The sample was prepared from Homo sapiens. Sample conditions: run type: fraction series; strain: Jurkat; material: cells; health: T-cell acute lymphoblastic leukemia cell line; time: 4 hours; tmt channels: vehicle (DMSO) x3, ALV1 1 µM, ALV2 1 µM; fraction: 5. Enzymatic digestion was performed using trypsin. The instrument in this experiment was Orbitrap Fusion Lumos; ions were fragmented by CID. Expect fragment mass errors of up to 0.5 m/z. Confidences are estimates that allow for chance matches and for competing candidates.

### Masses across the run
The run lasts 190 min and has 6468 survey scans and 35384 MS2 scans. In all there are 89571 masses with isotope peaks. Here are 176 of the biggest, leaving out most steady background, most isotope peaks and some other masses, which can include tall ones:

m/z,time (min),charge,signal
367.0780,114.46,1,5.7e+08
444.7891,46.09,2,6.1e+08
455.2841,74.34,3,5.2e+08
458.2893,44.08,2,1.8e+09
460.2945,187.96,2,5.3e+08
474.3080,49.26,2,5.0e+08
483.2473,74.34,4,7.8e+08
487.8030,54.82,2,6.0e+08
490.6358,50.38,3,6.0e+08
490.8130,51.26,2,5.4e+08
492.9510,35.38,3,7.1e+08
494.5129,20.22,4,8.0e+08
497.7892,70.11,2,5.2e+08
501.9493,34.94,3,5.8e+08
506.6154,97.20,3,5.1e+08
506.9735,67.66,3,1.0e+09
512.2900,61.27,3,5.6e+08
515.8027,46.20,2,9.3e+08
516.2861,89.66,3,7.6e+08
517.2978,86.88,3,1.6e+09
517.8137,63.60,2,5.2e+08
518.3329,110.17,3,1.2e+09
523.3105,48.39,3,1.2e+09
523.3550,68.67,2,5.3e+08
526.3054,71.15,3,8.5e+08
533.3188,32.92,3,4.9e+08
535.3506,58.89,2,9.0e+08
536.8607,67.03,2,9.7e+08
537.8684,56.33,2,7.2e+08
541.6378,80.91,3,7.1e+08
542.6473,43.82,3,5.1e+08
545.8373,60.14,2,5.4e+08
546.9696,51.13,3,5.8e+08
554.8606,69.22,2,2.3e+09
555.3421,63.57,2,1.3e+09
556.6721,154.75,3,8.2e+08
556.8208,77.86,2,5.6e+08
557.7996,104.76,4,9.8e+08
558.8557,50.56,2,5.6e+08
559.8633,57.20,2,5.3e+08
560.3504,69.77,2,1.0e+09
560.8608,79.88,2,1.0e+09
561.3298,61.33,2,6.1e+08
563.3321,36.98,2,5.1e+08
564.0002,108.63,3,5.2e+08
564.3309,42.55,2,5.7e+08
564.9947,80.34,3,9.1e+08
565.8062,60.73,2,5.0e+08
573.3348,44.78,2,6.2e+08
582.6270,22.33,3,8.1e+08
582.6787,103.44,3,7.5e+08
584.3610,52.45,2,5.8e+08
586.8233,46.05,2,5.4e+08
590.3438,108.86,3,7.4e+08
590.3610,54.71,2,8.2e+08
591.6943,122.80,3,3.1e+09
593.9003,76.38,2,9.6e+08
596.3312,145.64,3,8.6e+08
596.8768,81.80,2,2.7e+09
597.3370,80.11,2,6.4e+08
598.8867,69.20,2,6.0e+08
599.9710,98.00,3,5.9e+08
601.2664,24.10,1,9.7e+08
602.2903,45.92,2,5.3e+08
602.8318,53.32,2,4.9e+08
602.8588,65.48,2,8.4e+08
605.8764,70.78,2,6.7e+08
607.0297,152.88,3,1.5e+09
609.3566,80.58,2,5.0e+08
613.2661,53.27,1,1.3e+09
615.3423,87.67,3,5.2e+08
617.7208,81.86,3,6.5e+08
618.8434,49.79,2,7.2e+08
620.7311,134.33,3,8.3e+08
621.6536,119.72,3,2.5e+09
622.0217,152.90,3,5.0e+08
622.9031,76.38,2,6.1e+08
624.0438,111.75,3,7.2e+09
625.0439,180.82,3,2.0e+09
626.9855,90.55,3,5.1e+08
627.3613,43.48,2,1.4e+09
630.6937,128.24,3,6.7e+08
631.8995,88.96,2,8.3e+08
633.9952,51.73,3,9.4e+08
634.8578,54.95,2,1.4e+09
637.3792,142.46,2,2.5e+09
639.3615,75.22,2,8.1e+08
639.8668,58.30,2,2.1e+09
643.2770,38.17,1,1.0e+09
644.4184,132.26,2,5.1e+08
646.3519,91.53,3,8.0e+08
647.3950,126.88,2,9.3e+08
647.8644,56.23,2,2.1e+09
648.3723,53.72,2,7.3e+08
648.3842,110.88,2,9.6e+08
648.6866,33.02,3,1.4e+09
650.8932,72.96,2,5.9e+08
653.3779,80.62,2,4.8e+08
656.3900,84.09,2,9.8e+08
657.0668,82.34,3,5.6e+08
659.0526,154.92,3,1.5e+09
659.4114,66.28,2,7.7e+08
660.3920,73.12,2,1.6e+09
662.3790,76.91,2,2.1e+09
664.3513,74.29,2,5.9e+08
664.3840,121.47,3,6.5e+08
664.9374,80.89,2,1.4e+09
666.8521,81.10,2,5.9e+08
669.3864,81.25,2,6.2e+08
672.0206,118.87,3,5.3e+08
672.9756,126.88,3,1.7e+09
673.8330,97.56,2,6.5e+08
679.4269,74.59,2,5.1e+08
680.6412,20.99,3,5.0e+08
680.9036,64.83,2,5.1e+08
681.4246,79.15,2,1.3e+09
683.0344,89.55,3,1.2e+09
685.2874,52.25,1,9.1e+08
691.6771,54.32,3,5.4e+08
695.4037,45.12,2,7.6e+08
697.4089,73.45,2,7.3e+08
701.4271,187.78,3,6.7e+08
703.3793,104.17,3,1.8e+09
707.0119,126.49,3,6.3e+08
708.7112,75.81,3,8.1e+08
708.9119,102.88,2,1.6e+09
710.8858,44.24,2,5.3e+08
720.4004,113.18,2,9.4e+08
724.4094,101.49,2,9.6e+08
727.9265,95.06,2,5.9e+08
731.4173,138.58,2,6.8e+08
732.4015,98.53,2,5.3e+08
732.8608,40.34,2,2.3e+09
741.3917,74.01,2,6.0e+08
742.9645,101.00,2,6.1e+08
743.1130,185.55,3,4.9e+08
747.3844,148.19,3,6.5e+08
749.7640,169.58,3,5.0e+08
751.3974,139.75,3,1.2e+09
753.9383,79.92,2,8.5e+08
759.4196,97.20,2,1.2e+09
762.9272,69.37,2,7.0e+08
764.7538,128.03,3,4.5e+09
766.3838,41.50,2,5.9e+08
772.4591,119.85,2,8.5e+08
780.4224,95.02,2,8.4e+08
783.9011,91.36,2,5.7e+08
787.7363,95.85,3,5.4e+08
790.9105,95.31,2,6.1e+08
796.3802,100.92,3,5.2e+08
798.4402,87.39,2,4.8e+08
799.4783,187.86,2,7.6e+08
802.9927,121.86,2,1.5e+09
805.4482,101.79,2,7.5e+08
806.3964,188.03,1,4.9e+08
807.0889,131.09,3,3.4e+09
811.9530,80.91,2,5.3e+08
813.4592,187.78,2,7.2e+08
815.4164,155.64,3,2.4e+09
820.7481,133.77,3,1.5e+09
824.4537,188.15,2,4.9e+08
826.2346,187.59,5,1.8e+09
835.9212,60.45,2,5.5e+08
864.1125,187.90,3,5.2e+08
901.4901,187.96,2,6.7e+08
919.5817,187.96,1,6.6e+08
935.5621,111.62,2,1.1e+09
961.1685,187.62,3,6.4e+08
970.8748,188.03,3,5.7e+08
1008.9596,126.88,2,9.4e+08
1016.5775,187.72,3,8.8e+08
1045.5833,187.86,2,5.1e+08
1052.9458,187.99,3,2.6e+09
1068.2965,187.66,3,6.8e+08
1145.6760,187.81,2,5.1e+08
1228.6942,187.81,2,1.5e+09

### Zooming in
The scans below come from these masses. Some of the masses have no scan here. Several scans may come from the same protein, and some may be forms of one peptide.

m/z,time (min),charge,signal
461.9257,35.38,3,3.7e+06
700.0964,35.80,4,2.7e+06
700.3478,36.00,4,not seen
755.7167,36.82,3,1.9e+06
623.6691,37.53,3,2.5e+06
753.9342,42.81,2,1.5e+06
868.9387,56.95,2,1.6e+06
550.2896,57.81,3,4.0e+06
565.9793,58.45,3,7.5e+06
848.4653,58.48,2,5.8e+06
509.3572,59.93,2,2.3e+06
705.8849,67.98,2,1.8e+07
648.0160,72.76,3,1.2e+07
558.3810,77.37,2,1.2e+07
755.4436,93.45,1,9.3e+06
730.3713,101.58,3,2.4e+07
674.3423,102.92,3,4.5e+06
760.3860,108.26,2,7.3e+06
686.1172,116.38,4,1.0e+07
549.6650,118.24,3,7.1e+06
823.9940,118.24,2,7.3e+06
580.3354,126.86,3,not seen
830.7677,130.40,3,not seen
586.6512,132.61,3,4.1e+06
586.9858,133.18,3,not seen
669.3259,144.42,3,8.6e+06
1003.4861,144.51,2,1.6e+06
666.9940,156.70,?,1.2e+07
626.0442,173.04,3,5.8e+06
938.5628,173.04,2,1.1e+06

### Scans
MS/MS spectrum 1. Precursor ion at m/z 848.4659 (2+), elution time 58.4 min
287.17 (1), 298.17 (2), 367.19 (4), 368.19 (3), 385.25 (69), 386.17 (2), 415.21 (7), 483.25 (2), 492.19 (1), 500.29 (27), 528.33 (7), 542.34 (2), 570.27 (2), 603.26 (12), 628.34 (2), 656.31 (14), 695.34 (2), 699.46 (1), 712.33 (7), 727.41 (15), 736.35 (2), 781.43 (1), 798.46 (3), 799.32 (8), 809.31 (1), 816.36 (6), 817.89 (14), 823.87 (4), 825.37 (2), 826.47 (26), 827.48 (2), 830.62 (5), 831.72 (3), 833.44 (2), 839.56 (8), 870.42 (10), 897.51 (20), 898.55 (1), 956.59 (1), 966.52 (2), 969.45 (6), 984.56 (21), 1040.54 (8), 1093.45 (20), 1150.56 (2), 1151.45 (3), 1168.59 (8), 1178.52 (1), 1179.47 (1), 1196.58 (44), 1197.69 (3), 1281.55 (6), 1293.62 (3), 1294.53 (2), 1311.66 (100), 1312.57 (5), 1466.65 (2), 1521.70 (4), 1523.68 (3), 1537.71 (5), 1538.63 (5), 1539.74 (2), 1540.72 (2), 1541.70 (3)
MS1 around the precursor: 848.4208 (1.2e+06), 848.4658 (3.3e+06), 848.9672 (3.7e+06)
Candidates:
1. [+229.1629]-GQIQAVASPDDPIR, very high, 99%
Source protein: T-complex protein 11-like protein 1 (TCP11L1, Q9NUJ3)
Ion assignments: 287.17 = b1; 367.19 = y3-18; 385.25 = y3; 386.17 = y3 13C; 415.21 = b2; 483.25 = y4-17; 500.29 = y4 or a3; 528.33 = b3; 656.31 = b4; 695.34 = y6-17; 712.33 = y6; 727.41 = b5; 798.46 = a6; 799.32 = y7; 826.47 = b6; 827.48 = b6 13C; 839.56 = precursor-18(2+); 870.42 = y8; 897.51 = b7; 898.55 = b7 13C; 966.52 = b8-18; 969.45 = y9; 984.56 = b8; 1040.54 = y10; 1150.56 = y11-18; 1168.59 = y11; 1196.58 = b10; 1197.69 = b10 13C; 1281.55 = y12; 1293.62 = b11-18; 1311.66 = b11; 1312.57 = b11 13C; 1521.70 = b13

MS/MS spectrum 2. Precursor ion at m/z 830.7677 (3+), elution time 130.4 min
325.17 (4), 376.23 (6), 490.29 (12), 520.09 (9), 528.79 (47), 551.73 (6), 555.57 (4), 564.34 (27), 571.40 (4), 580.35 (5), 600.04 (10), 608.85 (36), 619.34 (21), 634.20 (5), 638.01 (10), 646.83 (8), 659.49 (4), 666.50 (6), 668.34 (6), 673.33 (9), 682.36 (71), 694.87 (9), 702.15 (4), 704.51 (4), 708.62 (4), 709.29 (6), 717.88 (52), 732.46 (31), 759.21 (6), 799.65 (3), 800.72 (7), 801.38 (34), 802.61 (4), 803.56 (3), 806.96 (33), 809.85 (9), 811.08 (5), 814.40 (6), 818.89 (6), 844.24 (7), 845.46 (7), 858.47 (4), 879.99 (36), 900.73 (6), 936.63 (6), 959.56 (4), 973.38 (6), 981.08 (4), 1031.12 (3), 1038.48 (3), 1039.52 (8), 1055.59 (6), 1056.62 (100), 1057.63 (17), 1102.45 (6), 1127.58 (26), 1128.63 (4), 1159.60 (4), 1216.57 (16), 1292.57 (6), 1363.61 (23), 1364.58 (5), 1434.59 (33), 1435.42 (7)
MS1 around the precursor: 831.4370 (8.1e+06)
Candidates:
1. [+229.1629]-FPGEALT[+79.9663]GLPAATPEELALGAR, low, 40%
2. [+229.1629]-FPGEALT[+79.9663]GLPAAPTEELALGAR, very low, 20%
Source protein: Alpha-protein kinase 3 (ALPK3, Q96L96), if the peptide is right
Ion assignments (best match): 528.79 = y10(2+); 564.34 = y11(2+); 600.04 = y12(2+); 646.83 = b10(2+); 673.33 = b11-18(2+); 682.36 = b11(2+); 717.88 = b12(2+); 844.24 = b6; 858.47 = y8; 1039.52 = y10-17; 1056.62 = y10; 1127.58 = y11; 1128.63 = y11 13C; 1292.57 = b10; 1363.61 = b11; 1364.58 = b11 13C; 1434.59 = b12; 1435.42 = b12 13C

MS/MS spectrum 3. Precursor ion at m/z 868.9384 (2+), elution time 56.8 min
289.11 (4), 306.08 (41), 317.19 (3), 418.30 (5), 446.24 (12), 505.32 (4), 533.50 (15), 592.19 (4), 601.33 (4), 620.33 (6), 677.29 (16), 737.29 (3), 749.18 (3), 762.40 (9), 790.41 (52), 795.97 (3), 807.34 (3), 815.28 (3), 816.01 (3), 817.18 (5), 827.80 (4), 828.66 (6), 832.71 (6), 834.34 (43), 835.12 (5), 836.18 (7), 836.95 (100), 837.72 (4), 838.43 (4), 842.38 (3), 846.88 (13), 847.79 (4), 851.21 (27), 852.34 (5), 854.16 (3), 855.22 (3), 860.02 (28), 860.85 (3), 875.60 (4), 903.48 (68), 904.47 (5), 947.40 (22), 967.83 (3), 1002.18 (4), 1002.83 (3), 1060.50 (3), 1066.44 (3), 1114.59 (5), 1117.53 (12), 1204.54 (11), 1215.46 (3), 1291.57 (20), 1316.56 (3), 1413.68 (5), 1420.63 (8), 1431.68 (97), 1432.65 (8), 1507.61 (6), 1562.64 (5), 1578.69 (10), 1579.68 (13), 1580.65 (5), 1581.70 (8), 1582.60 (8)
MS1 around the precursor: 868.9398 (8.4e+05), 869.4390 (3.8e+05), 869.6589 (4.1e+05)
Candidates:
1. [+229.1629]-SESSGILPNTTDMR, very high, 99%
Source protein: A-kinase anchor protein 1, mitochondrial (AKAP1, Q92667)
Ion assignments: 306.08 = y2; 317.19 = b1; 418.30 = a2; 446.24 = b2; 592.19 = a4; 620.33 = b4; 677.29 = b5; 737.29 = y6; 762.40 = a6; 790.41 = b6; 834.34 = y7; 860.02 = precursor-18(2+); 903.48 = b7; 904.47 = b7 13C; 947.40 = y8; 1060.50 = y9; 1114.59 = b9; 1117.53 = y10; 1204.54 = y11; 1215.46 = b10; 1291.57 = y12; 1316.56 = b11; 1413.68 = b12-18; 1420.63 = y13; 1431.68 = b12; 1432.65 = b12 13C; 1562.64 = b13

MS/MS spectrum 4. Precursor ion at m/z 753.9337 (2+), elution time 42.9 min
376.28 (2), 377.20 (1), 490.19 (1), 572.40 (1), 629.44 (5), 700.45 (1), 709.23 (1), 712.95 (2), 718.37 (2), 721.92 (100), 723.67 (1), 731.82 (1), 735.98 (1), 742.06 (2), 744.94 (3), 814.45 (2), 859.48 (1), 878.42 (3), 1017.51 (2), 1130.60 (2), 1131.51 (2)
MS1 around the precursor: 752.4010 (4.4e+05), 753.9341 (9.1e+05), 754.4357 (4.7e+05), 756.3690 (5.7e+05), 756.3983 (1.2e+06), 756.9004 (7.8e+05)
Candidates:
1. [+229.1629]-M[+15.9949]ISATEGPVK[+229.1629], high, 90%
Source protein: MTOR-associated protein MEAK7 (MEAK7, Q6P9B6)
Ion assignments: 376.28 = y1; 572.40 = y3; 629.44 = y4; 744.94 = precursor-18(2+); 878.42 = b6; 1017.51 = y8

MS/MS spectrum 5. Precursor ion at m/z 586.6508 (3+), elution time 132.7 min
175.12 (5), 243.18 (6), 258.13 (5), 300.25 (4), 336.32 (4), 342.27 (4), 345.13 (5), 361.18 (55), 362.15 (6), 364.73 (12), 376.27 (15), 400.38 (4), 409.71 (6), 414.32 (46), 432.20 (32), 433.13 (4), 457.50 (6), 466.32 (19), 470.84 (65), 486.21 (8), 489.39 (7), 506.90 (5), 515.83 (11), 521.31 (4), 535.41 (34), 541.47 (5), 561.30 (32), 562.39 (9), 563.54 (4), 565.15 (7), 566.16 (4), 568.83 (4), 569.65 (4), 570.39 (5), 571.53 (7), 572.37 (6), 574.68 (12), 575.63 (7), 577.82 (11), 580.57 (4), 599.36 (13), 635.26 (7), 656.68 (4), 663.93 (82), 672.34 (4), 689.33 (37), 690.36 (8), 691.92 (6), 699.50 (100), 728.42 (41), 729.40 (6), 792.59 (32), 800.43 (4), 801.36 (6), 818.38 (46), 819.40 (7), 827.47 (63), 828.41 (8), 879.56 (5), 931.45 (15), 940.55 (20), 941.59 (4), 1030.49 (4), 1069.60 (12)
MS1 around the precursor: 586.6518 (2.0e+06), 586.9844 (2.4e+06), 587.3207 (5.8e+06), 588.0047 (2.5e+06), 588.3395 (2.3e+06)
Candidates:
1. [+229.1629]-QQLEVLEQEAWR, very high, 99%
Source protein: Centrosome-associated protein CEP250 (CEP250, Q9BV73)
Ion assignments: 175.12 = y1; 345.13 = y5(2+); 361.18 = y2; 362.15 = y2 13C; 364.73 = b4(2+); 409.71 = y6(2+); 414.32 = b5(2+) or y3-18; 432.20 = y3; 433.13 = y3 13C; 466.32 = y7(2+); 470.84 = b6(2+); 486.21 = b2; 515.83 = y8(2+); 535.41 = b7(2+); 561.30 = y4; 562.39 = y4 13C; 599.36 = b3 or b8(2+); 663.93 = b9(2+); 672.34 = y5-17; 689.33 = y5; 699.50 = b10(2+); 728.42 = b4; 729.40 = b4 13C; 792.59 = b11(2+); 801.36 = y6-17; 818.38 = y6; 819.40 = y6 13C; 827.47 = b5; 828.41 = b5 13C; 931.45 = y7; 940.55 = b6; 941.59 = b6 13C; 1030.49 = y8; 1069.60 = b7

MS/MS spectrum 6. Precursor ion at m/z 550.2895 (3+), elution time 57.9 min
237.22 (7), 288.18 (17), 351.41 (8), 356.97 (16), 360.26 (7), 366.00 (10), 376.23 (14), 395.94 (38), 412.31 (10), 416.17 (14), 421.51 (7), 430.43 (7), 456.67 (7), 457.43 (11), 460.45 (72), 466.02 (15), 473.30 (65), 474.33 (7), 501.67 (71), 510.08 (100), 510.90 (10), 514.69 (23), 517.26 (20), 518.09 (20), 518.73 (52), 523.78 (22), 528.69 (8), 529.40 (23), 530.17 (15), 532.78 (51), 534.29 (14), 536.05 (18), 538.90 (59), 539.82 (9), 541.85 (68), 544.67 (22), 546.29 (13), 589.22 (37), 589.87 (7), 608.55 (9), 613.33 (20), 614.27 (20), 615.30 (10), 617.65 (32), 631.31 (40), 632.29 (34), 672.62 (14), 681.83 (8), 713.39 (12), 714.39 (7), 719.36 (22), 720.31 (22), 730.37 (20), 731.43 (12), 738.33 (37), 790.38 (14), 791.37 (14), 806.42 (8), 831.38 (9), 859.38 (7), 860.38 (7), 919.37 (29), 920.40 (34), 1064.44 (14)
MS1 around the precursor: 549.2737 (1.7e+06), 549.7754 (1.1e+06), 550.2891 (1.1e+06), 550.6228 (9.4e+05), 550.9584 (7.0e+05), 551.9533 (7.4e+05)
Candidates:
1. [+229.1629]-C[+57.0215]ESLAEVNTQLR, very high, 99%
Source protein: Centrosome-associated protein CEP250 (CEP250, Q9BV73)
Ion assignments: 288.18 = y2; 360.26 = b4(2+); 366.00 = y6(2+); 416.17 = y3; 430.43 = y7(2+); 456.67 = y8-18(2+); 460.45 = b6(2+); 466.02 = y8(2+); 510.08 = b7(2+); 517.26 = y4; 613.33 = y5-18; 614.27 = y5-17; 615.30 = y5-17 13C; 617.65 = b9(2+); 631.31 = y5; 681.83 = b10(2+); 719.36 = b4; 730.37 = y6; 731.43 = y6 13C; 738.33 = b11(2+); 790.38 = b5; 859.38 = y7; 919.37 = b6

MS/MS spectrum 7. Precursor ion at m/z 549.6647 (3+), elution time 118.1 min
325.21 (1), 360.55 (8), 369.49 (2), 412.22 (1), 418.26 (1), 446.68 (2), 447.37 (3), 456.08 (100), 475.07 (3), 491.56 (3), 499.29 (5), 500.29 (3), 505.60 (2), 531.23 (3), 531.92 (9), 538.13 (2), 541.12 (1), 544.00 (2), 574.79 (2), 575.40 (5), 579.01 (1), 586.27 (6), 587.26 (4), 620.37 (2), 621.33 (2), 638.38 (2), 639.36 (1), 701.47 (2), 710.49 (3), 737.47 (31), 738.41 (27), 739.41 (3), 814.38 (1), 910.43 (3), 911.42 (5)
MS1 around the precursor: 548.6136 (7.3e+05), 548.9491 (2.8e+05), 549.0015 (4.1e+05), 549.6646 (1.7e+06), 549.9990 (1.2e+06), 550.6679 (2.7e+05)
Candidates:
1. [+229.1629]-PLPTVPGGLSPVQR, high, 90%
Source protein: T-complex protein 11-like protein 1 (TCP11L1, Q9NUJ3)
Ion assignments: 456.08 = y9(2+); 499.29 = y4; 505.60 = y10(2+); 531.23 = b9(2+); 586.27 = y5; 620.37 = b4-18; 737.47 = b5; 910.43 = y9

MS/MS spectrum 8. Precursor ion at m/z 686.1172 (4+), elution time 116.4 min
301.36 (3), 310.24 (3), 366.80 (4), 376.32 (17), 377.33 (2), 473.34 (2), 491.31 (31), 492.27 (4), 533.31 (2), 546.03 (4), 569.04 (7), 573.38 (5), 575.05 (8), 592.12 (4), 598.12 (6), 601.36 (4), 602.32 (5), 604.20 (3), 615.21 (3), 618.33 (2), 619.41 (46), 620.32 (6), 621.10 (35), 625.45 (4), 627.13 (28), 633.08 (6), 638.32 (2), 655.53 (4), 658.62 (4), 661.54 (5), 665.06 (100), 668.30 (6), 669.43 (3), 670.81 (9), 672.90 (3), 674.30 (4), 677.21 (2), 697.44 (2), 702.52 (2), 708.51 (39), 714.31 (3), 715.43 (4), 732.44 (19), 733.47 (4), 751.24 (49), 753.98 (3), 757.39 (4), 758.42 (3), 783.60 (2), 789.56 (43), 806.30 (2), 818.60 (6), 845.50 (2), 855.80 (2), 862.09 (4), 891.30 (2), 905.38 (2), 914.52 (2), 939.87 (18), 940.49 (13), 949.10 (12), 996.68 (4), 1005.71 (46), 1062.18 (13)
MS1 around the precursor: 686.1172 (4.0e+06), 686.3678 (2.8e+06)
Candidates:
1. [+229.1629]-QHRDDLAALQEESSSLLQDK[+229.1629], very high, 99%
Source protein: Centrosome-associated protein CEP250 (CEP250, Q9BV73)
Ion assignments: 376.32 = y1; 377.33 = y1 13C; 473.34 = y2-18; 491.31 = y2; 492.27 = y2 13C; 601.36 = y3-18; 602.32 = y3-17; 619.41 = y3; 620.32 = y3 13C; 627.13 = b15-18(3+); 670.81 = b16(3+); 708.51 = b17(3+); 715.43 = y4-17; 732.44 = y4; 733.47 = y4 13C; 751.24 = b18(3+); 753.98 = b11(2+); 789.56 = b19(3+); 818.60 = b12(2+); 845.50 = y5; 862.09 = b13(2+); 939.87 = b15-18(2+); 949.10 = b15(2+); 1005.71 = b16(2+); 1062.18 = b17(2+)

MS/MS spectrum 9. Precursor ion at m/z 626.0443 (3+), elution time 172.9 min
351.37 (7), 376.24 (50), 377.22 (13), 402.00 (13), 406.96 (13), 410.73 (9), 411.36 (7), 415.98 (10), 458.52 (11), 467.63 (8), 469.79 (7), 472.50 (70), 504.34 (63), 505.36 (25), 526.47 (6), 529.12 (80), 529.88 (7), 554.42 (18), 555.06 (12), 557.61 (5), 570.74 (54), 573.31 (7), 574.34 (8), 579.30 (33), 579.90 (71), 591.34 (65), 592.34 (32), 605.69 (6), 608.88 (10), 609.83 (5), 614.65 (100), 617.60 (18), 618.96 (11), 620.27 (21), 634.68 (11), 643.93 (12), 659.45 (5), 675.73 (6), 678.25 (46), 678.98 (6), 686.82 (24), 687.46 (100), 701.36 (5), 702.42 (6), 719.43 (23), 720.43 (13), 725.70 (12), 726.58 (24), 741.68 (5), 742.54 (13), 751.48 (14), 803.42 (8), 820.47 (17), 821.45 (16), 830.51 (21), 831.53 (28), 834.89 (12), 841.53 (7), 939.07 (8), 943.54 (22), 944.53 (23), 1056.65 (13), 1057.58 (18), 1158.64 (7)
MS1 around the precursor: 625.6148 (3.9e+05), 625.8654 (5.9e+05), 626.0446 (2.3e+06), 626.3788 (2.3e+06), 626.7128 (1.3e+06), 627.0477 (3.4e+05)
Candidates:
1. [+229.1629]-VTELSALLTQSQK[+229.1629], very high, 99%
Source protein: Centrosome-associated protein CEP250 (CEP250, Q9BV73)
Ion assignments: 376.24 = y1; 377.22 = y1 13C; 406.96 = b6-18(2+); 410.73 = y5(2+); 415.98 = b6(2+); 472.50 = b7(2+); 504.34 = y2; 505.36 = y2 13C; 529.12 = b8(2+); 573.31 = y3-18; 574.34 = y3-17; 579.30 = b9(2+); 591.34 = y3; 592.34 = y3 13C; 620.27 = precursor-18(3+); 659.45 = y10(2+); 686.82 = b11(2+); 701.36 = y4-18; 702.42 = y4-17; 719.43 = y4; 720.43 = y4 13C; 803.42 = y5-17; 820.47 = y5; 830.51 = b6; 943.54 = b7; 1056.65 = b8

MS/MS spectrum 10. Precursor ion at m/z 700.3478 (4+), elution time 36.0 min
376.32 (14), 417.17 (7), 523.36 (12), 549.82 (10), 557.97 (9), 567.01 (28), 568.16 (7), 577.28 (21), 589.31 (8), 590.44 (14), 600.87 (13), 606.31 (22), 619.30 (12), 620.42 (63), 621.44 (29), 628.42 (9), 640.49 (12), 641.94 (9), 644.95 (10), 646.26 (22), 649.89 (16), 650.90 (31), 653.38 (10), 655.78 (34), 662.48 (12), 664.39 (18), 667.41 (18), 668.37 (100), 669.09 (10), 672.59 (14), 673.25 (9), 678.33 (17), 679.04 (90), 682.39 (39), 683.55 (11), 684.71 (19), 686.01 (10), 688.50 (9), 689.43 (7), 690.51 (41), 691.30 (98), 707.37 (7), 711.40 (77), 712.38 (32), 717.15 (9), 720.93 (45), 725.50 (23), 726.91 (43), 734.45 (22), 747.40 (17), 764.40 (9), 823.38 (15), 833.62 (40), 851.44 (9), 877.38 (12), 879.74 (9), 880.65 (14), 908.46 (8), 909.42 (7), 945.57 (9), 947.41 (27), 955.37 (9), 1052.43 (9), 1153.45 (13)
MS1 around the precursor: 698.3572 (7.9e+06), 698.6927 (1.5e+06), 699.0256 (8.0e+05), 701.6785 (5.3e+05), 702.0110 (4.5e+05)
Candidates:
1. [+229.1629]-TPPADPAC[+57.0215]PEREDSHGSGSPFK[+229.1629] with an M+1 precursor, very high, 99%
Source protein: LBH domain-containing protein 1 (LBHD1, Q9BQE6)
Ion assignments: 376.32 = y1; 523.36 = y2; 567.01 = y9(2+); 620.42 = y3; 621.44 = y3 13C; 640.49 = y15(3+); 679.04 = b17(3+); 707.37 = y4; 711.40 = b5 or b11(2+); 726.91 = b19(3+); 747.40 = y5-17; 764.40 = y5; 833.62 = b13(2+); 851.44 = y6; 877.38 = b14(2+); 908.46 = y7; 945.57 = b15(2+)

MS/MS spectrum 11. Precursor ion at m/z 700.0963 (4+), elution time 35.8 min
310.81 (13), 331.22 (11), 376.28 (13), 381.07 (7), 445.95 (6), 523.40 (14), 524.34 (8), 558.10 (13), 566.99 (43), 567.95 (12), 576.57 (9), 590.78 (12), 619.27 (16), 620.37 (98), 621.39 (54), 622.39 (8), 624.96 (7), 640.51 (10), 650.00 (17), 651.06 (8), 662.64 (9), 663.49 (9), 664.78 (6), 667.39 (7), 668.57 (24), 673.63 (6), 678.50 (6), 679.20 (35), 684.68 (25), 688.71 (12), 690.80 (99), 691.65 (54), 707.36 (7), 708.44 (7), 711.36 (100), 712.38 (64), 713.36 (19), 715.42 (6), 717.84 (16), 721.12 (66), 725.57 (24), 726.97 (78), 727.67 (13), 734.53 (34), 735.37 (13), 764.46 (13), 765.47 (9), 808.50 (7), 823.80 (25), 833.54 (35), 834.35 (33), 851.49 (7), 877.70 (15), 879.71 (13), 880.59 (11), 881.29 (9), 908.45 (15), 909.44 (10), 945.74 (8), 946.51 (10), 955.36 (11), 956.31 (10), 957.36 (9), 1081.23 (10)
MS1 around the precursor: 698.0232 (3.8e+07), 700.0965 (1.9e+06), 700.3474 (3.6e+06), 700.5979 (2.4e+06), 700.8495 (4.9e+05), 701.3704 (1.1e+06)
Candidates:
1. [+229.1629]-TPPADPAC[+57.0215]PEREDSHGSGSPFK[+229.1629], very high, 99%
Source protein: LBH domain-containing protein 1 (LBHD1, Q9BQE6)
Ion assignments: 310.81 = y3(2+); 331.22 = b1; 376.28 = y1; 523.40 = y2 or y8(2+); 566.99 = y9(2+); 620.37 = y3; 640.51 = y15(3+); 688.71 = y11(2+); 707.36 = y4; 711.36 = b5 or b11(2+); 726.97 = b19(3+); 764.46 = y5; 808.50 = b6; 833.54 = b13(2+); 851.49 = y6; 908.45 = y7; 909.44 = y7 13C; 945.74 = b15(2+)

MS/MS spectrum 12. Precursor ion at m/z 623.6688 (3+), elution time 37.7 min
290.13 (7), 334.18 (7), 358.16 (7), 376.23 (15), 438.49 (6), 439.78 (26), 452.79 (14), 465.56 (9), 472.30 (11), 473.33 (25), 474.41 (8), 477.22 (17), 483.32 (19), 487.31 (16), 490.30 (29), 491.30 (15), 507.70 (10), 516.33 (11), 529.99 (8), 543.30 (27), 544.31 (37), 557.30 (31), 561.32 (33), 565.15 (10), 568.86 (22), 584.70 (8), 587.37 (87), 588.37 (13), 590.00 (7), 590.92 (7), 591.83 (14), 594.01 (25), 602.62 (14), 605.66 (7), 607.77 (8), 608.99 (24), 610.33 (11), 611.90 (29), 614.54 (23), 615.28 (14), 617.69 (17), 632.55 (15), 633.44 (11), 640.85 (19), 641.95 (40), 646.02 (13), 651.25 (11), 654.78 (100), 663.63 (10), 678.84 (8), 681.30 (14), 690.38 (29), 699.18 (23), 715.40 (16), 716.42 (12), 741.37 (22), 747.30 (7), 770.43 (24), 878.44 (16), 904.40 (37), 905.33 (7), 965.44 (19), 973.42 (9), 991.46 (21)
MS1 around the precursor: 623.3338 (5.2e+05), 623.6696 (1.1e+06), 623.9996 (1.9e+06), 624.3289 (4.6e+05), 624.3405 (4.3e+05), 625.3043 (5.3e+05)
Candidates:
1. [+229.1629]-TGQAPGYSYT[-18.0106]AANK[+229.1629], moderate, 75%
2. [+229.1629]-TGQAPGYS[-18.0106]YTAANK[+229.1629], very low, 10%
Source protein: Cytochrome c (CYCS, P99999)
Ion assignments (best match): 376.23 = y1; 439.78 = y6(2+); 452.79 = b7(2+); 472.30 = y2-18; 483.32 = y7(2+); 490.30 = y2; 516.33 = b3; 543.30 = y3-18; 544.31 = y3-17; 561.32 = y3; 568.86 = b9-18(2+); 587.37 = b4; 588.37 = b4 13C; 615.28 = y4-17; 617.69 = precursor-18(3+); 641.95 = y10(2+); 654.78 = b11(2+); 681.30 = b12-18(2+); 690.38 = b12(2+); 715.40 = y5; 741.37 = b6 or y12(2+); 747.30 = b13(2+); 878.44 = y6; 904.40 = b7; 905.33 = b7 13C; 965.44 = y7; 973.42 = b8-18; 991.46 = b8

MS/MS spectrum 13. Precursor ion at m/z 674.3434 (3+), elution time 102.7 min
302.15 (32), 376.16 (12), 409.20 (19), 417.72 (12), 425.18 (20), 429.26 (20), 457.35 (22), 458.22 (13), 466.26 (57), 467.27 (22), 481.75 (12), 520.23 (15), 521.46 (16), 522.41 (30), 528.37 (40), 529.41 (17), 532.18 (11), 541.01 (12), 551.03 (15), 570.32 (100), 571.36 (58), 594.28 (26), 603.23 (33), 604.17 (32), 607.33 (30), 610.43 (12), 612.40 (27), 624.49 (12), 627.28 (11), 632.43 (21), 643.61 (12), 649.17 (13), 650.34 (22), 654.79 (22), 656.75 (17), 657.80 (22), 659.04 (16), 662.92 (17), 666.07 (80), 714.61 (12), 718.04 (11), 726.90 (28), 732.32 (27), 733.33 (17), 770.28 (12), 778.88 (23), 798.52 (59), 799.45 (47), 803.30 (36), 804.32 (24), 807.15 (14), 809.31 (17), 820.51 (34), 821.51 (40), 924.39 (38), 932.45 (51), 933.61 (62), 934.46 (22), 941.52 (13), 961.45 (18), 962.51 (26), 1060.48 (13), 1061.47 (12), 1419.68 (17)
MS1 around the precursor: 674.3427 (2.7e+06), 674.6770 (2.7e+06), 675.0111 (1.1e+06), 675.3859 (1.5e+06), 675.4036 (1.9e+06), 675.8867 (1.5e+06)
Candidates:
1. [+229.1629]-NLLPMYQEAEHGSFR, very high, 99%
Source protein: Run domain Beclin-1-interacting and cysteine-rich domain-containing protein (RUBCN, Q92622)
Ion assignments: 302.15 = y5(2+); 409.20 = y3; 429.26 = a2; 457.35 = b2; 466.26 = y4; 467.27 = y4 13C; 570.32 = b3; 603.23 = y5; 612.40 = y10(2+); 732.32 = y6; 778.88 = b11(2+); 798.52 = b5; 803.30 = y7; 807.15 = b12(2+); 924.39 = b14(2+); 932.45 = y8; 961.45 = b6; 1060.48 = y9

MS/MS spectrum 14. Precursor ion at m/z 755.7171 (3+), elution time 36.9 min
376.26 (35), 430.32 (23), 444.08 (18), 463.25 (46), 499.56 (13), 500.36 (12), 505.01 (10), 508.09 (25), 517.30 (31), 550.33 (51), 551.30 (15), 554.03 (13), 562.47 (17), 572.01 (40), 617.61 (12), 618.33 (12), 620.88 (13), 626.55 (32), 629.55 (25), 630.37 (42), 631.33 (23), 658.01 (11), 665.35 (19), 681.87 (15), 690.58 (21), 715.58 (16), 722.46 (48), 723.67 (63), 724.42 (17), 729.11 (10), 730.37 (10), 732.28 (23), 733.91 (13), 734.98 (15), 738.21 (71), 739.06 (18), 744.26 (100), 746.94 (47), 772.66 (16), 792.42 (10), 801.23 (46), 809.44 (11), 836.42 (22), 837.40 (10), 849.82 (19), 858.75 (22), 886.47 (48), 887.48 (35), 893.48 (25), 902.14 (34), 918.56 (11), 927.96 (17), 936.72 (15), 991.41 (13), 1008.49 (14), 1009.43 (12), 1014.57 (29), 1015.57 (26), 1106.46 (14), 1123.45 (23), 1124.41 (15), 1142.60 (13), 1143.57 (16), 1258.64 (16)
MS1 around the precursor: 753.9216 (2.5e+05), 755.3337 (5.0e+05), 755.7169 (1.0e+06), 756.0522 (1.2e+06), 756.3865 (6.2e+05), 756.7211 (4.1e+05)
Candidates:
1. [+229.1629]-SLSLQQQQDGDNGDSSK[+229.1629], very high, 99%
Source protein: Ubiquitin carboxyl-terminal hydrolase 47 (USP47, Q96K76)
Ion assignments: 376.26 = y1; 430.32 = b2; 463.25 = y2; 505.01 = y8(2+); 517.30 = b3; 550.33 = y3; 551.30 = y3 13C; 562.47 = y9(2+); 572.01 = b8(2+); 626.55 = y10(2+); 629.55 = b9(2+); 630.37 = b4; 658.01 = b10(2+); 665.35 = y4; 690.58 = y11(2+); 715.58 = b11(2+); 722.46 = y5; 772.66 = b12(2+); 801.23 = b13(2+); 836.42 = y6; 837.40 = y6 13C; 886.47 = b6; 887.48 = b6 13C; 902.14 = b15(2+); 918.56 = y15(2+); 991.41 = y8-17; 1008.49 = y8; 1014.57 = b7; 1106.46 = y9-17; 1123.45 = y9; 1124.41 = y9 13C; 1142.60 = b8

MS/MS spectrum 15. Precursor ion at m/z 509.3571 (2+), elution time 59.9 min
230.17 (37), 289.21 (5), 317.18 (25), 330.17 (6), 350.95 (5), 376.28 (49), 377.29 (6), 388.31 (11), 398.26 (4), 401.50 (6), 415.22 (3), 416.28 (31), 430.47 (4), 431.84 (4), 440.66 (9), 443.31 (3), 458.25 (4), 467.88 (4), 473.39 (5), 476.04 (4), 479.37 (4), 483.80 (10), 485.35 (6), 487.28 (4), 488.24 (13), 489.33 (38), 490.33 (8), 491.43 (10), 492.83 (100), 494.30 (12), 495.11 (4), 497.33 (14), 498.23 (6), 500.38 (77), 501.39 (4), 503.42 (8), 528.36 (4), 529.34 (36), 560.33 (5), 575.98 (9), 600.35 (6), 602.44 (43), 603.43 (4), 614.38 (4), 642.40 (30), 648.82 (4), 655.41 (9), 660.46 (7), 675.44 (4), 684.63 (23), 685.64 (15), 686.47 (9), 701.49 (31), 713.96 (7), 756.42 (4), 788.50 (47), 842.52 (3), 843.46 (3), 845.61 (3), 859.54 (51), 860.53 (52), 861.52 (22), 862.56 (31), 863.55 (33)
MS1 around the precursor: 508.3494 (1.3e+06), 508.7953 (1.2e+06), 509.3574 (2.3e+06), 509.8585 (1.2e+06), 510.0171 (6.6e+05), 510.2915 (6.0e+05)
Candidates: none found

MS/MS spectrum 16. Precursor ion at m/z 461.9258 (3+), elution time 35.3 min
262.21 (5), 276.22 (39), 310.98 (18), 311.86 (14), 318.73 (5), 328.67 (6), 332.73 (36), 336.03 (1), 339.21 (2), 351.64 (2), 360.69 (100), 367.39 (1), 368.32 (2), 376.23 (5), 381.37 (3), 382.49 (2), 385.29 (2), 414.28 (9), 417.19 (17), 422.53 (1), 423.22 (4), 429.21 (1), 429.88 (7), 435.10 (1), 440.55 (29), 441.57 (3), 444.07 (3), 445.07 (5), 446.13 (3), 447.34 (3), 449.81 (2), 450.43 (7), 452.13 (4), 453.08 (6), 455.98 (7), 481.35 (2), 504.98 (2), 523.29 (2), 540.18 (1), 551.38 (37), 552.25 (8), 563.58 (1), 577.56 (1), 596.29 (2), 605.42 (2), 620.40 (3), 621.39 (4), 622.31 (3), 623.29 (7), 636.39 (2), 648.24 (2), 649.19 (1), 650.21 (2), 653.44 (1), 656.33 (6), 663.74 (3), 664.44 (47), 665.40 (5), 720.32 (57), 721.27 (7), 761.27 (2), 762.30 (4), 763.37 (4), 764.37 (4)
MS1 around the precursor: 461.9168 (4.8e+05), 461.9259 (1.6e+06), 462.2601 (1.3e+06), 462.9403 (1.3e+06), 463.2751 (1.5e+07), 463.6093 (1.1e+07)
Candidates:
1. [+229.1629]-AIHLPAETM[+15.9949]R, very high, 99%
Source protein: Ubiquitin carboxyl-terminal hydrolase 47 (USP47, Q96K76)
Ion assignments: 276.22 = b3(2+); 332.73 = b4(2+); 360.69 = y6(2+); 381.37 = b5(2+); 414.28 = b2; 417.19 = y7(2+); 423.22 = y3; 551.38 = b3; 552.25 = y4; 623.29 = y5; 664.44 = b4; 665.40 = b4 13C; 720.32 = y6; 721.27 = y6 13C

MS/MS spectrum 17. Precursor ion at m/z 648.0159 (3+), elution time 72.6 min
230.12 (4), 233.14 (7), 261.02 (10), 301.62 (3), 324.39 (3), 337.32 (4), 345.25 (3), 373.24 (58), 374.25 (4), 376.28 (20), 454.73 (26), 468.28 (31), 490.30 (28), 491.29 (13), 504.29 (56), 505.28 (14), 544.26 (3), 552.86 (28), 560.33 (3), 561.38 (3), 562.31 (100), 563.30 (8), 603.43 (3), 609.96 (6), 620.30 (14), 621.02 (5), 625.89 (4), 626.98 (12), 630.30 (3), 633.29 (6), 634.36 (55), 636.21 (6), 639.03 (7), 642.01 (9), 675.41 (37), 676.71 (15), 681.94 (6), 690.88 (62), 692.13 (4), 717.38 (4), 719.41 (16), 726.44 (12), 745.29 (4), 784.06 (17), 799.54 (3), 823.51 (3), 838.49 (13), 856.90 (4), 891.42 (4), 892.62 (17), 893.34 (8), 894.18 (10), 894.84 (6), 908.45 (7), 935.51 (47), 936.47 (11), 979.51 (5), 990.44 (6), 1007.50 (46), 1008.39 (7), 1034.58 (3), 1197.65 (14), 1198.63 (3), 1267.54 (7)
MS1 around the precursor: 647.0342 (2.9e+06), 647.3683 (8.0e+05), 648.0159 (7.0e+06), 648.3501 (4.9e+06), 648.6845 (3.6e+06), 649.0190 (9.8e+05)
Candidates:
1. [+229.1629]-M[+15.9949]QGEK[+229.1629]GM[+15.9949]QGEK[+229.1629], very high, 99%
Source protein: Alpha-protein kinase 3 (ALPK3, Q96L96)
Ion assignments: 376.28 = y1; 505.28 = y2 or b2; 562.31 = y3 or b3; 626.98 = b7(2+); 642.01 = precursor-18(3+); 690.88 = y8(2+) or b8(2+); 719.41 = y9(2+) or b9(2+); 784.06 = b10(2+)

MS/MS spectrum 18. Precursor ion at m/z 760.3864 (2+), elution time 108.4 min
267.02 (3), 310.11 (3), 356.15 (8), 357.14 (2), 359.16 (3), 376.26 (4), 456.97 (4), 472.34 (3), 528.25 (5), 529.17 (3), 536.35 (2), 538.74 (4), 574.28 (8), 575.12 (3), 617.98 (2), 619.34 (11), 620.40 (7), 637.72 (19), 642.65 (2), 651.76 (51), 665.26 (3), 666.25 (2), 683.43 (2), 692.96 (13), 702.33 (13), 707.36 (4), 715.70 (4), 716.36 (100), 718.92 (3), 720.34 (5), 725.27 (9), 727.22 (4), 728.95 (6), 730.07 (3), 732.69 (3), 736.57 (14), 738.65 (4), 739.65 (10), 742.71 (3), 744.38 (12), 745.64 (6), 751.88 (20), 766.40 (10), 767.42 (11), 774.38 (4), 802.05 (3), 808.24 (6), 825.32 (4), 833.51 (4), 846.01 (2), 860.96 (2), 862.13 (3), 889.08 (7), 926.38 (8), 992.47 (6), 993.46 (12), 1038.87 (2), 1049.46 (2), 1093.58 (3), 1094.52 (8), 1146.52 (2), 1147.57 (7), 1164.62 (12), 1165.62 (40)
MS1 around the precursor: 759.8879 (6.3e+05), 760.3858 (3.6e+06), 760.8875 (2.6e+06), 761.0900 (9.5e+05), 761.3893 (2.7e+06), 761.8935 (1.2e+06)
Candidates:
1. [+229.1629]-EIFFPETAHEA, very high, 99%
Source protein: Phosphomannomutase 1 (PMM1, Q92871)
Ion assignments: 356.15 = y3; 357.14 = y3 13C; 359.16 = b1; 472.34 = b2; 528.25 = y5; 619.34 = b3; 651.76 = b9(2+); 716.36 = b10(2+); 766.40 = b4; 992.47 = b6; 1093.58 = b7; 1146.52 = b8-18; 1164.62 = b8

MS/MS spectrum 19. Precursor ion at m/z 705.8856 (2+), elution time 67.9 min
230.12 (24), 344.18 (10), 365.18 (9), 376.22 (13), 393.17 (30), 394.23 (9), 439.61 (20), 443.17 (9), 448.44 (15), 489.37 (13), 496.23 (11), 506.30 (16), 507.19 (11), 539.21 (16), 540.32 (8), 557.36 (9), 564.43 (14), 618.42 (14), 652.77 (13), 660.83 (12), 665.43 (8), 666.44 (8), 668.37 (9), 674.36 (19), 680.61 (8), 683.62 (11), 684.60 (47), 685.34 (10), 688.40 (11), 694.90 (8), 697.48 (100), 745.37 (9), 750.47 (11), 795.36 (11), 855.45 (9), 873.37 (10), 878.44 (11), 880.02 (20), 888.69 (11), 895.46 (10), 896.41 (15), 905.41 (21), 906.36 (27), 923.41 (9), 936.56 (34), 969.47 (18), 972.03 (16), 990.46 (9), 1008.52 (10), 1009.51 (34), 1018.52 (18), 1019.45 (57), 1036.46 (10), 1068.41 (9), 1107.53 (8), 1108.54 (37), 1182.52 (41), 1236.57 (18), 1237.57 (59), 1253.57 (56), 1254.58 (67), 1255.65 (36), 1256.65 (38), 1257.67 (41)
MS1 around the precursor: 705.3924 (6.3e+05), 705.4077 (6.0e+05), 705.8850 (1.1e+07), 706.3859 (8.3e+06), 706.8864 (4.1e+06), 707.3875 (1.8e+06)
Candidates:
1. [+229.1629]-YLC[+57.0215]QTLVER, very high, 99%
Source protein: Tetratricopeptide repeat protein 14 (TTC14, Q96N46)
Ion assignments: 365.18 = a1; 393.17 = b1; 394.23 = b1 13C; 506.30 = b2; 666.44 = b3; 745.37 = y6; 878.44 = b5-17; 895.46 = b5; 905.41 = y7; 990.46 = b6-18; 1008.52 = b6; 1018.52 = y8; 1107.53 = b7; 1236.57 = b8

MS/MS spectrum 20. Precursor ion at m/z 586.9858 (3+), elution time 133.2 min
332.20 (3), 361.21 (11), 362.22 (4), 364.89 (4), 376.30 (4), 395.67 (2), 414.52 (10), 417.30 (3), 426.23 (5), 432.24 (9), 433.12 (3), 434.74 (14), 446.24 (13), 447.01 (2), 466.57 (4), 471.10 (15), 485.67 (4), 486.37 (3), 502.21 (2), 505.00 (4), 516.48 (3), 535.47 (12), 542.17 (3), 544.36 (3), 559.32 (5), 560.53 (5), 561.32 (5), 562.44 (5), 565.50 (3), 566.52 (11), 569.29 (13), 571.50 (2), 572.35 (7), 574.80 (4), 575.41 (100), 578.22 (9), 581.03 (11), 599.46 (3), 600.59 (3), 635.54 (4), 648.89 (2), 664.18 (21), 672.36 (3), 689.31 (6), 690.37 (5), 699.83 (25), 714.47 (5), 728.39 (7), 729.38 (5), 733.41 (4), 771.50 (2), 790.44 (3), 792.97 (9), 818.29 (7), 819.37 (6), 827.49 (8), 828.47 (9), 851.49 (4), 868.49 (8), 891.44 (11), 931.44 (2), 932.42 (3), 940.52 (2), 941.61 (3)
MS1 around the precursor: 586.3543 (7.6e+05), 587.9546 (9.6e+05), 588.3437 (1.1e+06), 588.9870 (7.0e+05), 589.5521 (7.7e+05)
Candidates:
1. [+229.1629]-QQLEVLEQEAWR with an M+1 precursor, high, 90%
Source protein: Centrosome-associated protein CEP250 (CEP250, Q9BV73)
Ion assignments: 361.21 = y2; 432.24 = y3; 433.12 = y3 13C; 471.10 = b6(2+); 486.37 = b2; 535.47 = b7(2+); 664.18 = b9(2+); 689.31 = y5; 699.83 = b10(2+); 728.39 = b4; 818.29 = y6; 827.49 = b5; 931.44 = y7; 940.52 = b6

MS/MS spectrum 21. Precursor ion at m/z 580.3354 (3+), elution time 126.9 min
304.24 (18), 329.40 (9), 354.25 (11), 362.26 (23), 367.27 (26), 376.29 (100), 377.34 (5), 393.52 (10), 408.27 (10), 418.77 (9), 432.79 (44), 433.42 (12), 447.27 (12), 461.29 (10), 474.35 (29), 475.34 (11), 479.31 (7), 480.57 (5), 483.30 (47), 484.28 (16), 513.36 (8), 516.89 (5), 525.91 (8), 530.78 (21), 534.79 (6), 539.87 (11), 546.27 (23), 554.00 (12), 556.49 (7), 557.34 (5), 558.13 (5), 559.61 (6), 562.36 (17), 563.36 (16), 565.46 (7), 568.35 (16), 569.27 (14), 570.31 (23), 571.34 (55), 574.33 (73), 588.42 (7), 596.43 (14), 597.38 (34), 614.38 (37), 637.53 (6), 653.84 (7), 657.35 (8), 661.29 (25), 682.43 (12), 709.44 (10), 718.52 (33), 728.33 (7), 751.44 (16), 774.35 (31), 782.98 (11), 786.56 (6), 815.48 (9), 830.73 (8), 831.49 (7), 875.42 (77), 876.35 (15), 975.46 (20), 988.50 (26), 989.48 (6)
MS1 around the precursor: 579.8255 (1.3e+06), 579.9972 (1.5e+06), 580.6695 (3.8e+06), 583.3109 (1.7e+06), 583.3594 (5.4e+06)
Candidates:
1. [+229.1629]-VALTHLTLDLEER, very high, 99%
Source protein: Centrosome-associated protein CEP250 (CEP250, Q9BV73)
Ion assignments: 304.24 = y2; 376.29 = b5(2+) or y9(3+); 432.79 = b6(2+); 474.35 = b7-18(2+); 483.30 = b7(2+); 513.36 = b3; 530.78 = b8-18(2+); 539.87 = b8(2+); 546.27 = y4; 574.33 = precursor-18(3+); 588.42 = b9-18(2+); 596.43 = b4-18; 597.38 = b9(2+); 614.38 = b4; 653.84 = b10(2+); 661.29 = y5; 709.44 = b11-18(2+); 718.52 = b11(2+); 751.44 = b5; 774.35 = y6; 782.98 = b12(2+); 875.42 = y7; 876.35 = y7 13C; 988.50 = y8; 989.48 = y8 13C

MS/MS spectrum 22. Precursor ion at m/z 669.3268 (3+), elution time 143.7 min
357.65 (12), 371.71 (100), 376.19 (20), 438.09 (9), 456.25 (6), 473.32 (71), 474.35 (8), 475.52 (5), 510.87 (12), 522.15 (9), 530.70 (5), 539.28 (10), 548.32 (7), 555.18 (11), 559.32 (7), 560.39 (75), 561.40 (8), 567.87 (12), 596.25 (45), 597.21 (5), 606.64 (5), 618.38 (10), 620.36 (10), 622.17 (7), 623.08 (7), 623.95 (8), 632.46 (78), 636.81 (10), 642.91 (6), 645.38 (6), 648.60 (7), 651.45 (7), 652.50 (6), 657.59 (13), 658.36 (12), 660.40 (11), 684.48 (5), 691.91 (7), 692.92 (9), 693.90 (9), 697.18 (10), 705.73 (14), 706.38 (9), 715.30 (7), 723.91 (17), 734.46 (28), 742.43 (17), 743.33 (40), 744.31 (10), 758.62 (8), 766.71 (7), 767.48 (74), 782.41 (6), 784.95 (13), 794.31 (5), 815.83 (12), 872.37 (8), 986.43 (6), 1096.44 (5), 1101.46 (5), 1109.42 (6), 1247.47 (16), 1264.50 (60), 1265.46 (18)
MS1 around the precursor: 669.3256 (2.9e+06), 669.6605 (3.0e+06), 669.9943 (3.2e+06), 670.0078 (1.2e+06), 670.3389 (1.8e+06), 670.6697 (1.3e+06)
Candidates:
1. NC[+57.0215]YPSPLNYYNFPK[+229.1629], high, 90%
Source protein: Methionine aminopeptidase 1 (METAP1, P53582)
Ion assignments: 376.19 = y1; 438.09 = b3; 456.25 = y2-17; 473.32 = y2; 474.35 = y2 13C; 530.70 = y6(2+); 555.18 = b9(2+); 620.36 = y3; 622.17 = b5; 636.81 = b10(2+); 692.92 = y9(2+); 734.46 = y4; 767.48 = b12(2+); 784.95 = y11(2+); 815.83 = b13(2+); 1109.42 = b9

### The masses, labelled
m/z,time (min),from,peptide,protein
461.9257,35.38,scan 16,[+229.1629]-AIHLPAETM[+15.9949]R,USP47
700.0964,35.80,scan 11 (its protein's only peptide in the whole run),[+229.1629]-TPPADPAC[+57.0215]PEREDSHGSGSPFK[+229.1629],LBHD1 (rests on one peptide)
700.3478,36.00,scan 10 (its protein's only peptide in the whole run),[+229.1629]-TPPADPAC[+57.0215]PEREDSHGSGSPFK[+229.1629] with an M+1 precursor,LBHD1 (rests on one peptide)
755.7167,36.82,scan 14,[+229.1629]-SLSLQQQQDGDNGDSSK[+229.1629],USP47
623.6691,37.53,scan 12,[+229.1629]-TGQAPGYSYT[-18.0106]AANK[+229.1629] (site uncertain),CYCS
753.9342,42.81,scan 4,[+229.1629]-M[+15.9949]ISATEGPVK[+229.1629],MEAK7
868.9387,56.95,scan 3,[+229.1629]-SESSGILPNTTDMR,AKAP1
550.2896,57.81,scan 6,[+229.1629]-C[+57.0215]ESLAEVNTQLR,CEP250
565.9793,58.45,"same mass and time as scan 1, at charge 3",[+229.1629]-GQIQAVASPDDPIR,TCP11L1
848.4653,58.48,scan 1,[+229.1629]-GQIQAVASPDDPIR,TCP11L1
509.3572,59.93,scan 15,no label,-
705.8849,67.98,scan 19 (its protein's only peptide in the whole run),[+229.1629]-YLC[+57.0215]QTLVER,TTC14 (rests on one peptide)
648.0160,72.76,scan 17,[+229.1629]-M[+15.9949]QGEK[+229.1629]GM[+15.9949]QGEK[+229.1629],ALPK3
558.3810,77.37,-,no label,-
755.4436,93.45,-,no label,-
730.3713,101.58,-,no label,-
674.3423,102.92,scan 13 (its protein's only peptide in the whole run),[+229.1629]-NLLPMYQEAEHGSFR,RUBCN (rests on one peptide)
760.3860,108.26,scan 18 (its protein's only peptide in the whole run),[+229.1629]-EIFFPETAHEA,PMM1 (rests on one peptide)
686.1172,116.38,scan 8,[+229.1629]-QHRDDLAALQEESSSLLQDK[+229.1629],CEP250
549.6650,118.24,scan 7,[+229.1629]-PLPTVPGGLSPVQR,TCP11L1
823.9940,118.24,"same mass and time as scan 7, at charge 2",[+229.1629]-PLPTVPGGLSPVQR,TCP11L1
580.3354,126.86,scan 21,[+229.1629]-VALTHLTLDLEER,CEP250
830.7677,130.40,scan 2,[+229.1629]-FPGEALT[+79.9663]GLPAATPEELALGAR (only a guess),"ALPK3, if the peptide is right"
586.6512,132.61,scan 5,[+229.1629]-QQLEVLEQEAWR,CEP250
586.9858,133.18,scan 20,[+229.1629]-QQLEVLEQEAWR with an M+1 precursor,CEP250
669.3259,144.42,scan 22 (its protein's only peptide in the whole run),NC[+57.0215]YPSPLNYYNFPK[+229.1629],METAP1 (rests on one peptide)
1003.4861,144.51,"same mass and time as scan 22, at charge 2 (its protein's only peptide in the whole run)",NC[+57.0215]YPSPLNYYNFPK[+229.1629],METAP1 (rests on one peptide)
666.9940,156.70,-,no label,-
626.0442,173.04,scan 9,[+229.1629]-VTELSALLTQSQK[+229.1629],CEP250
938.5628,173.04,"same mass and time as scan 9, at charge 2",[+229.1629]-VTELSALLTQSQK[+229.1629],CEP250

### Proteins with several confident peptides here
- Scans 1 and 7: 2 peptides of T-complex protein 11-like protein 1 (TCP11L1, Q9NUJ3). These scans cover residues 426-439 and 461-474 of its 509 residues.
- Scans 5, 6, 8, 9, 20 and 21: 5 peptides of Centrosome-associated protein CEP250 (CEP250, Q9BV73). These scans cover residues 110-121, 285-297, 477-488, 986-1005 and 1588-1600 of its 2442 residues.
- Scans 14 and 16: 2 peptides of Ubiquitin carboxyl-terminal hydrolase 47 (USP47, Q96K76). These scans cover residues 752-761 and 882-898 of its 1375 residues.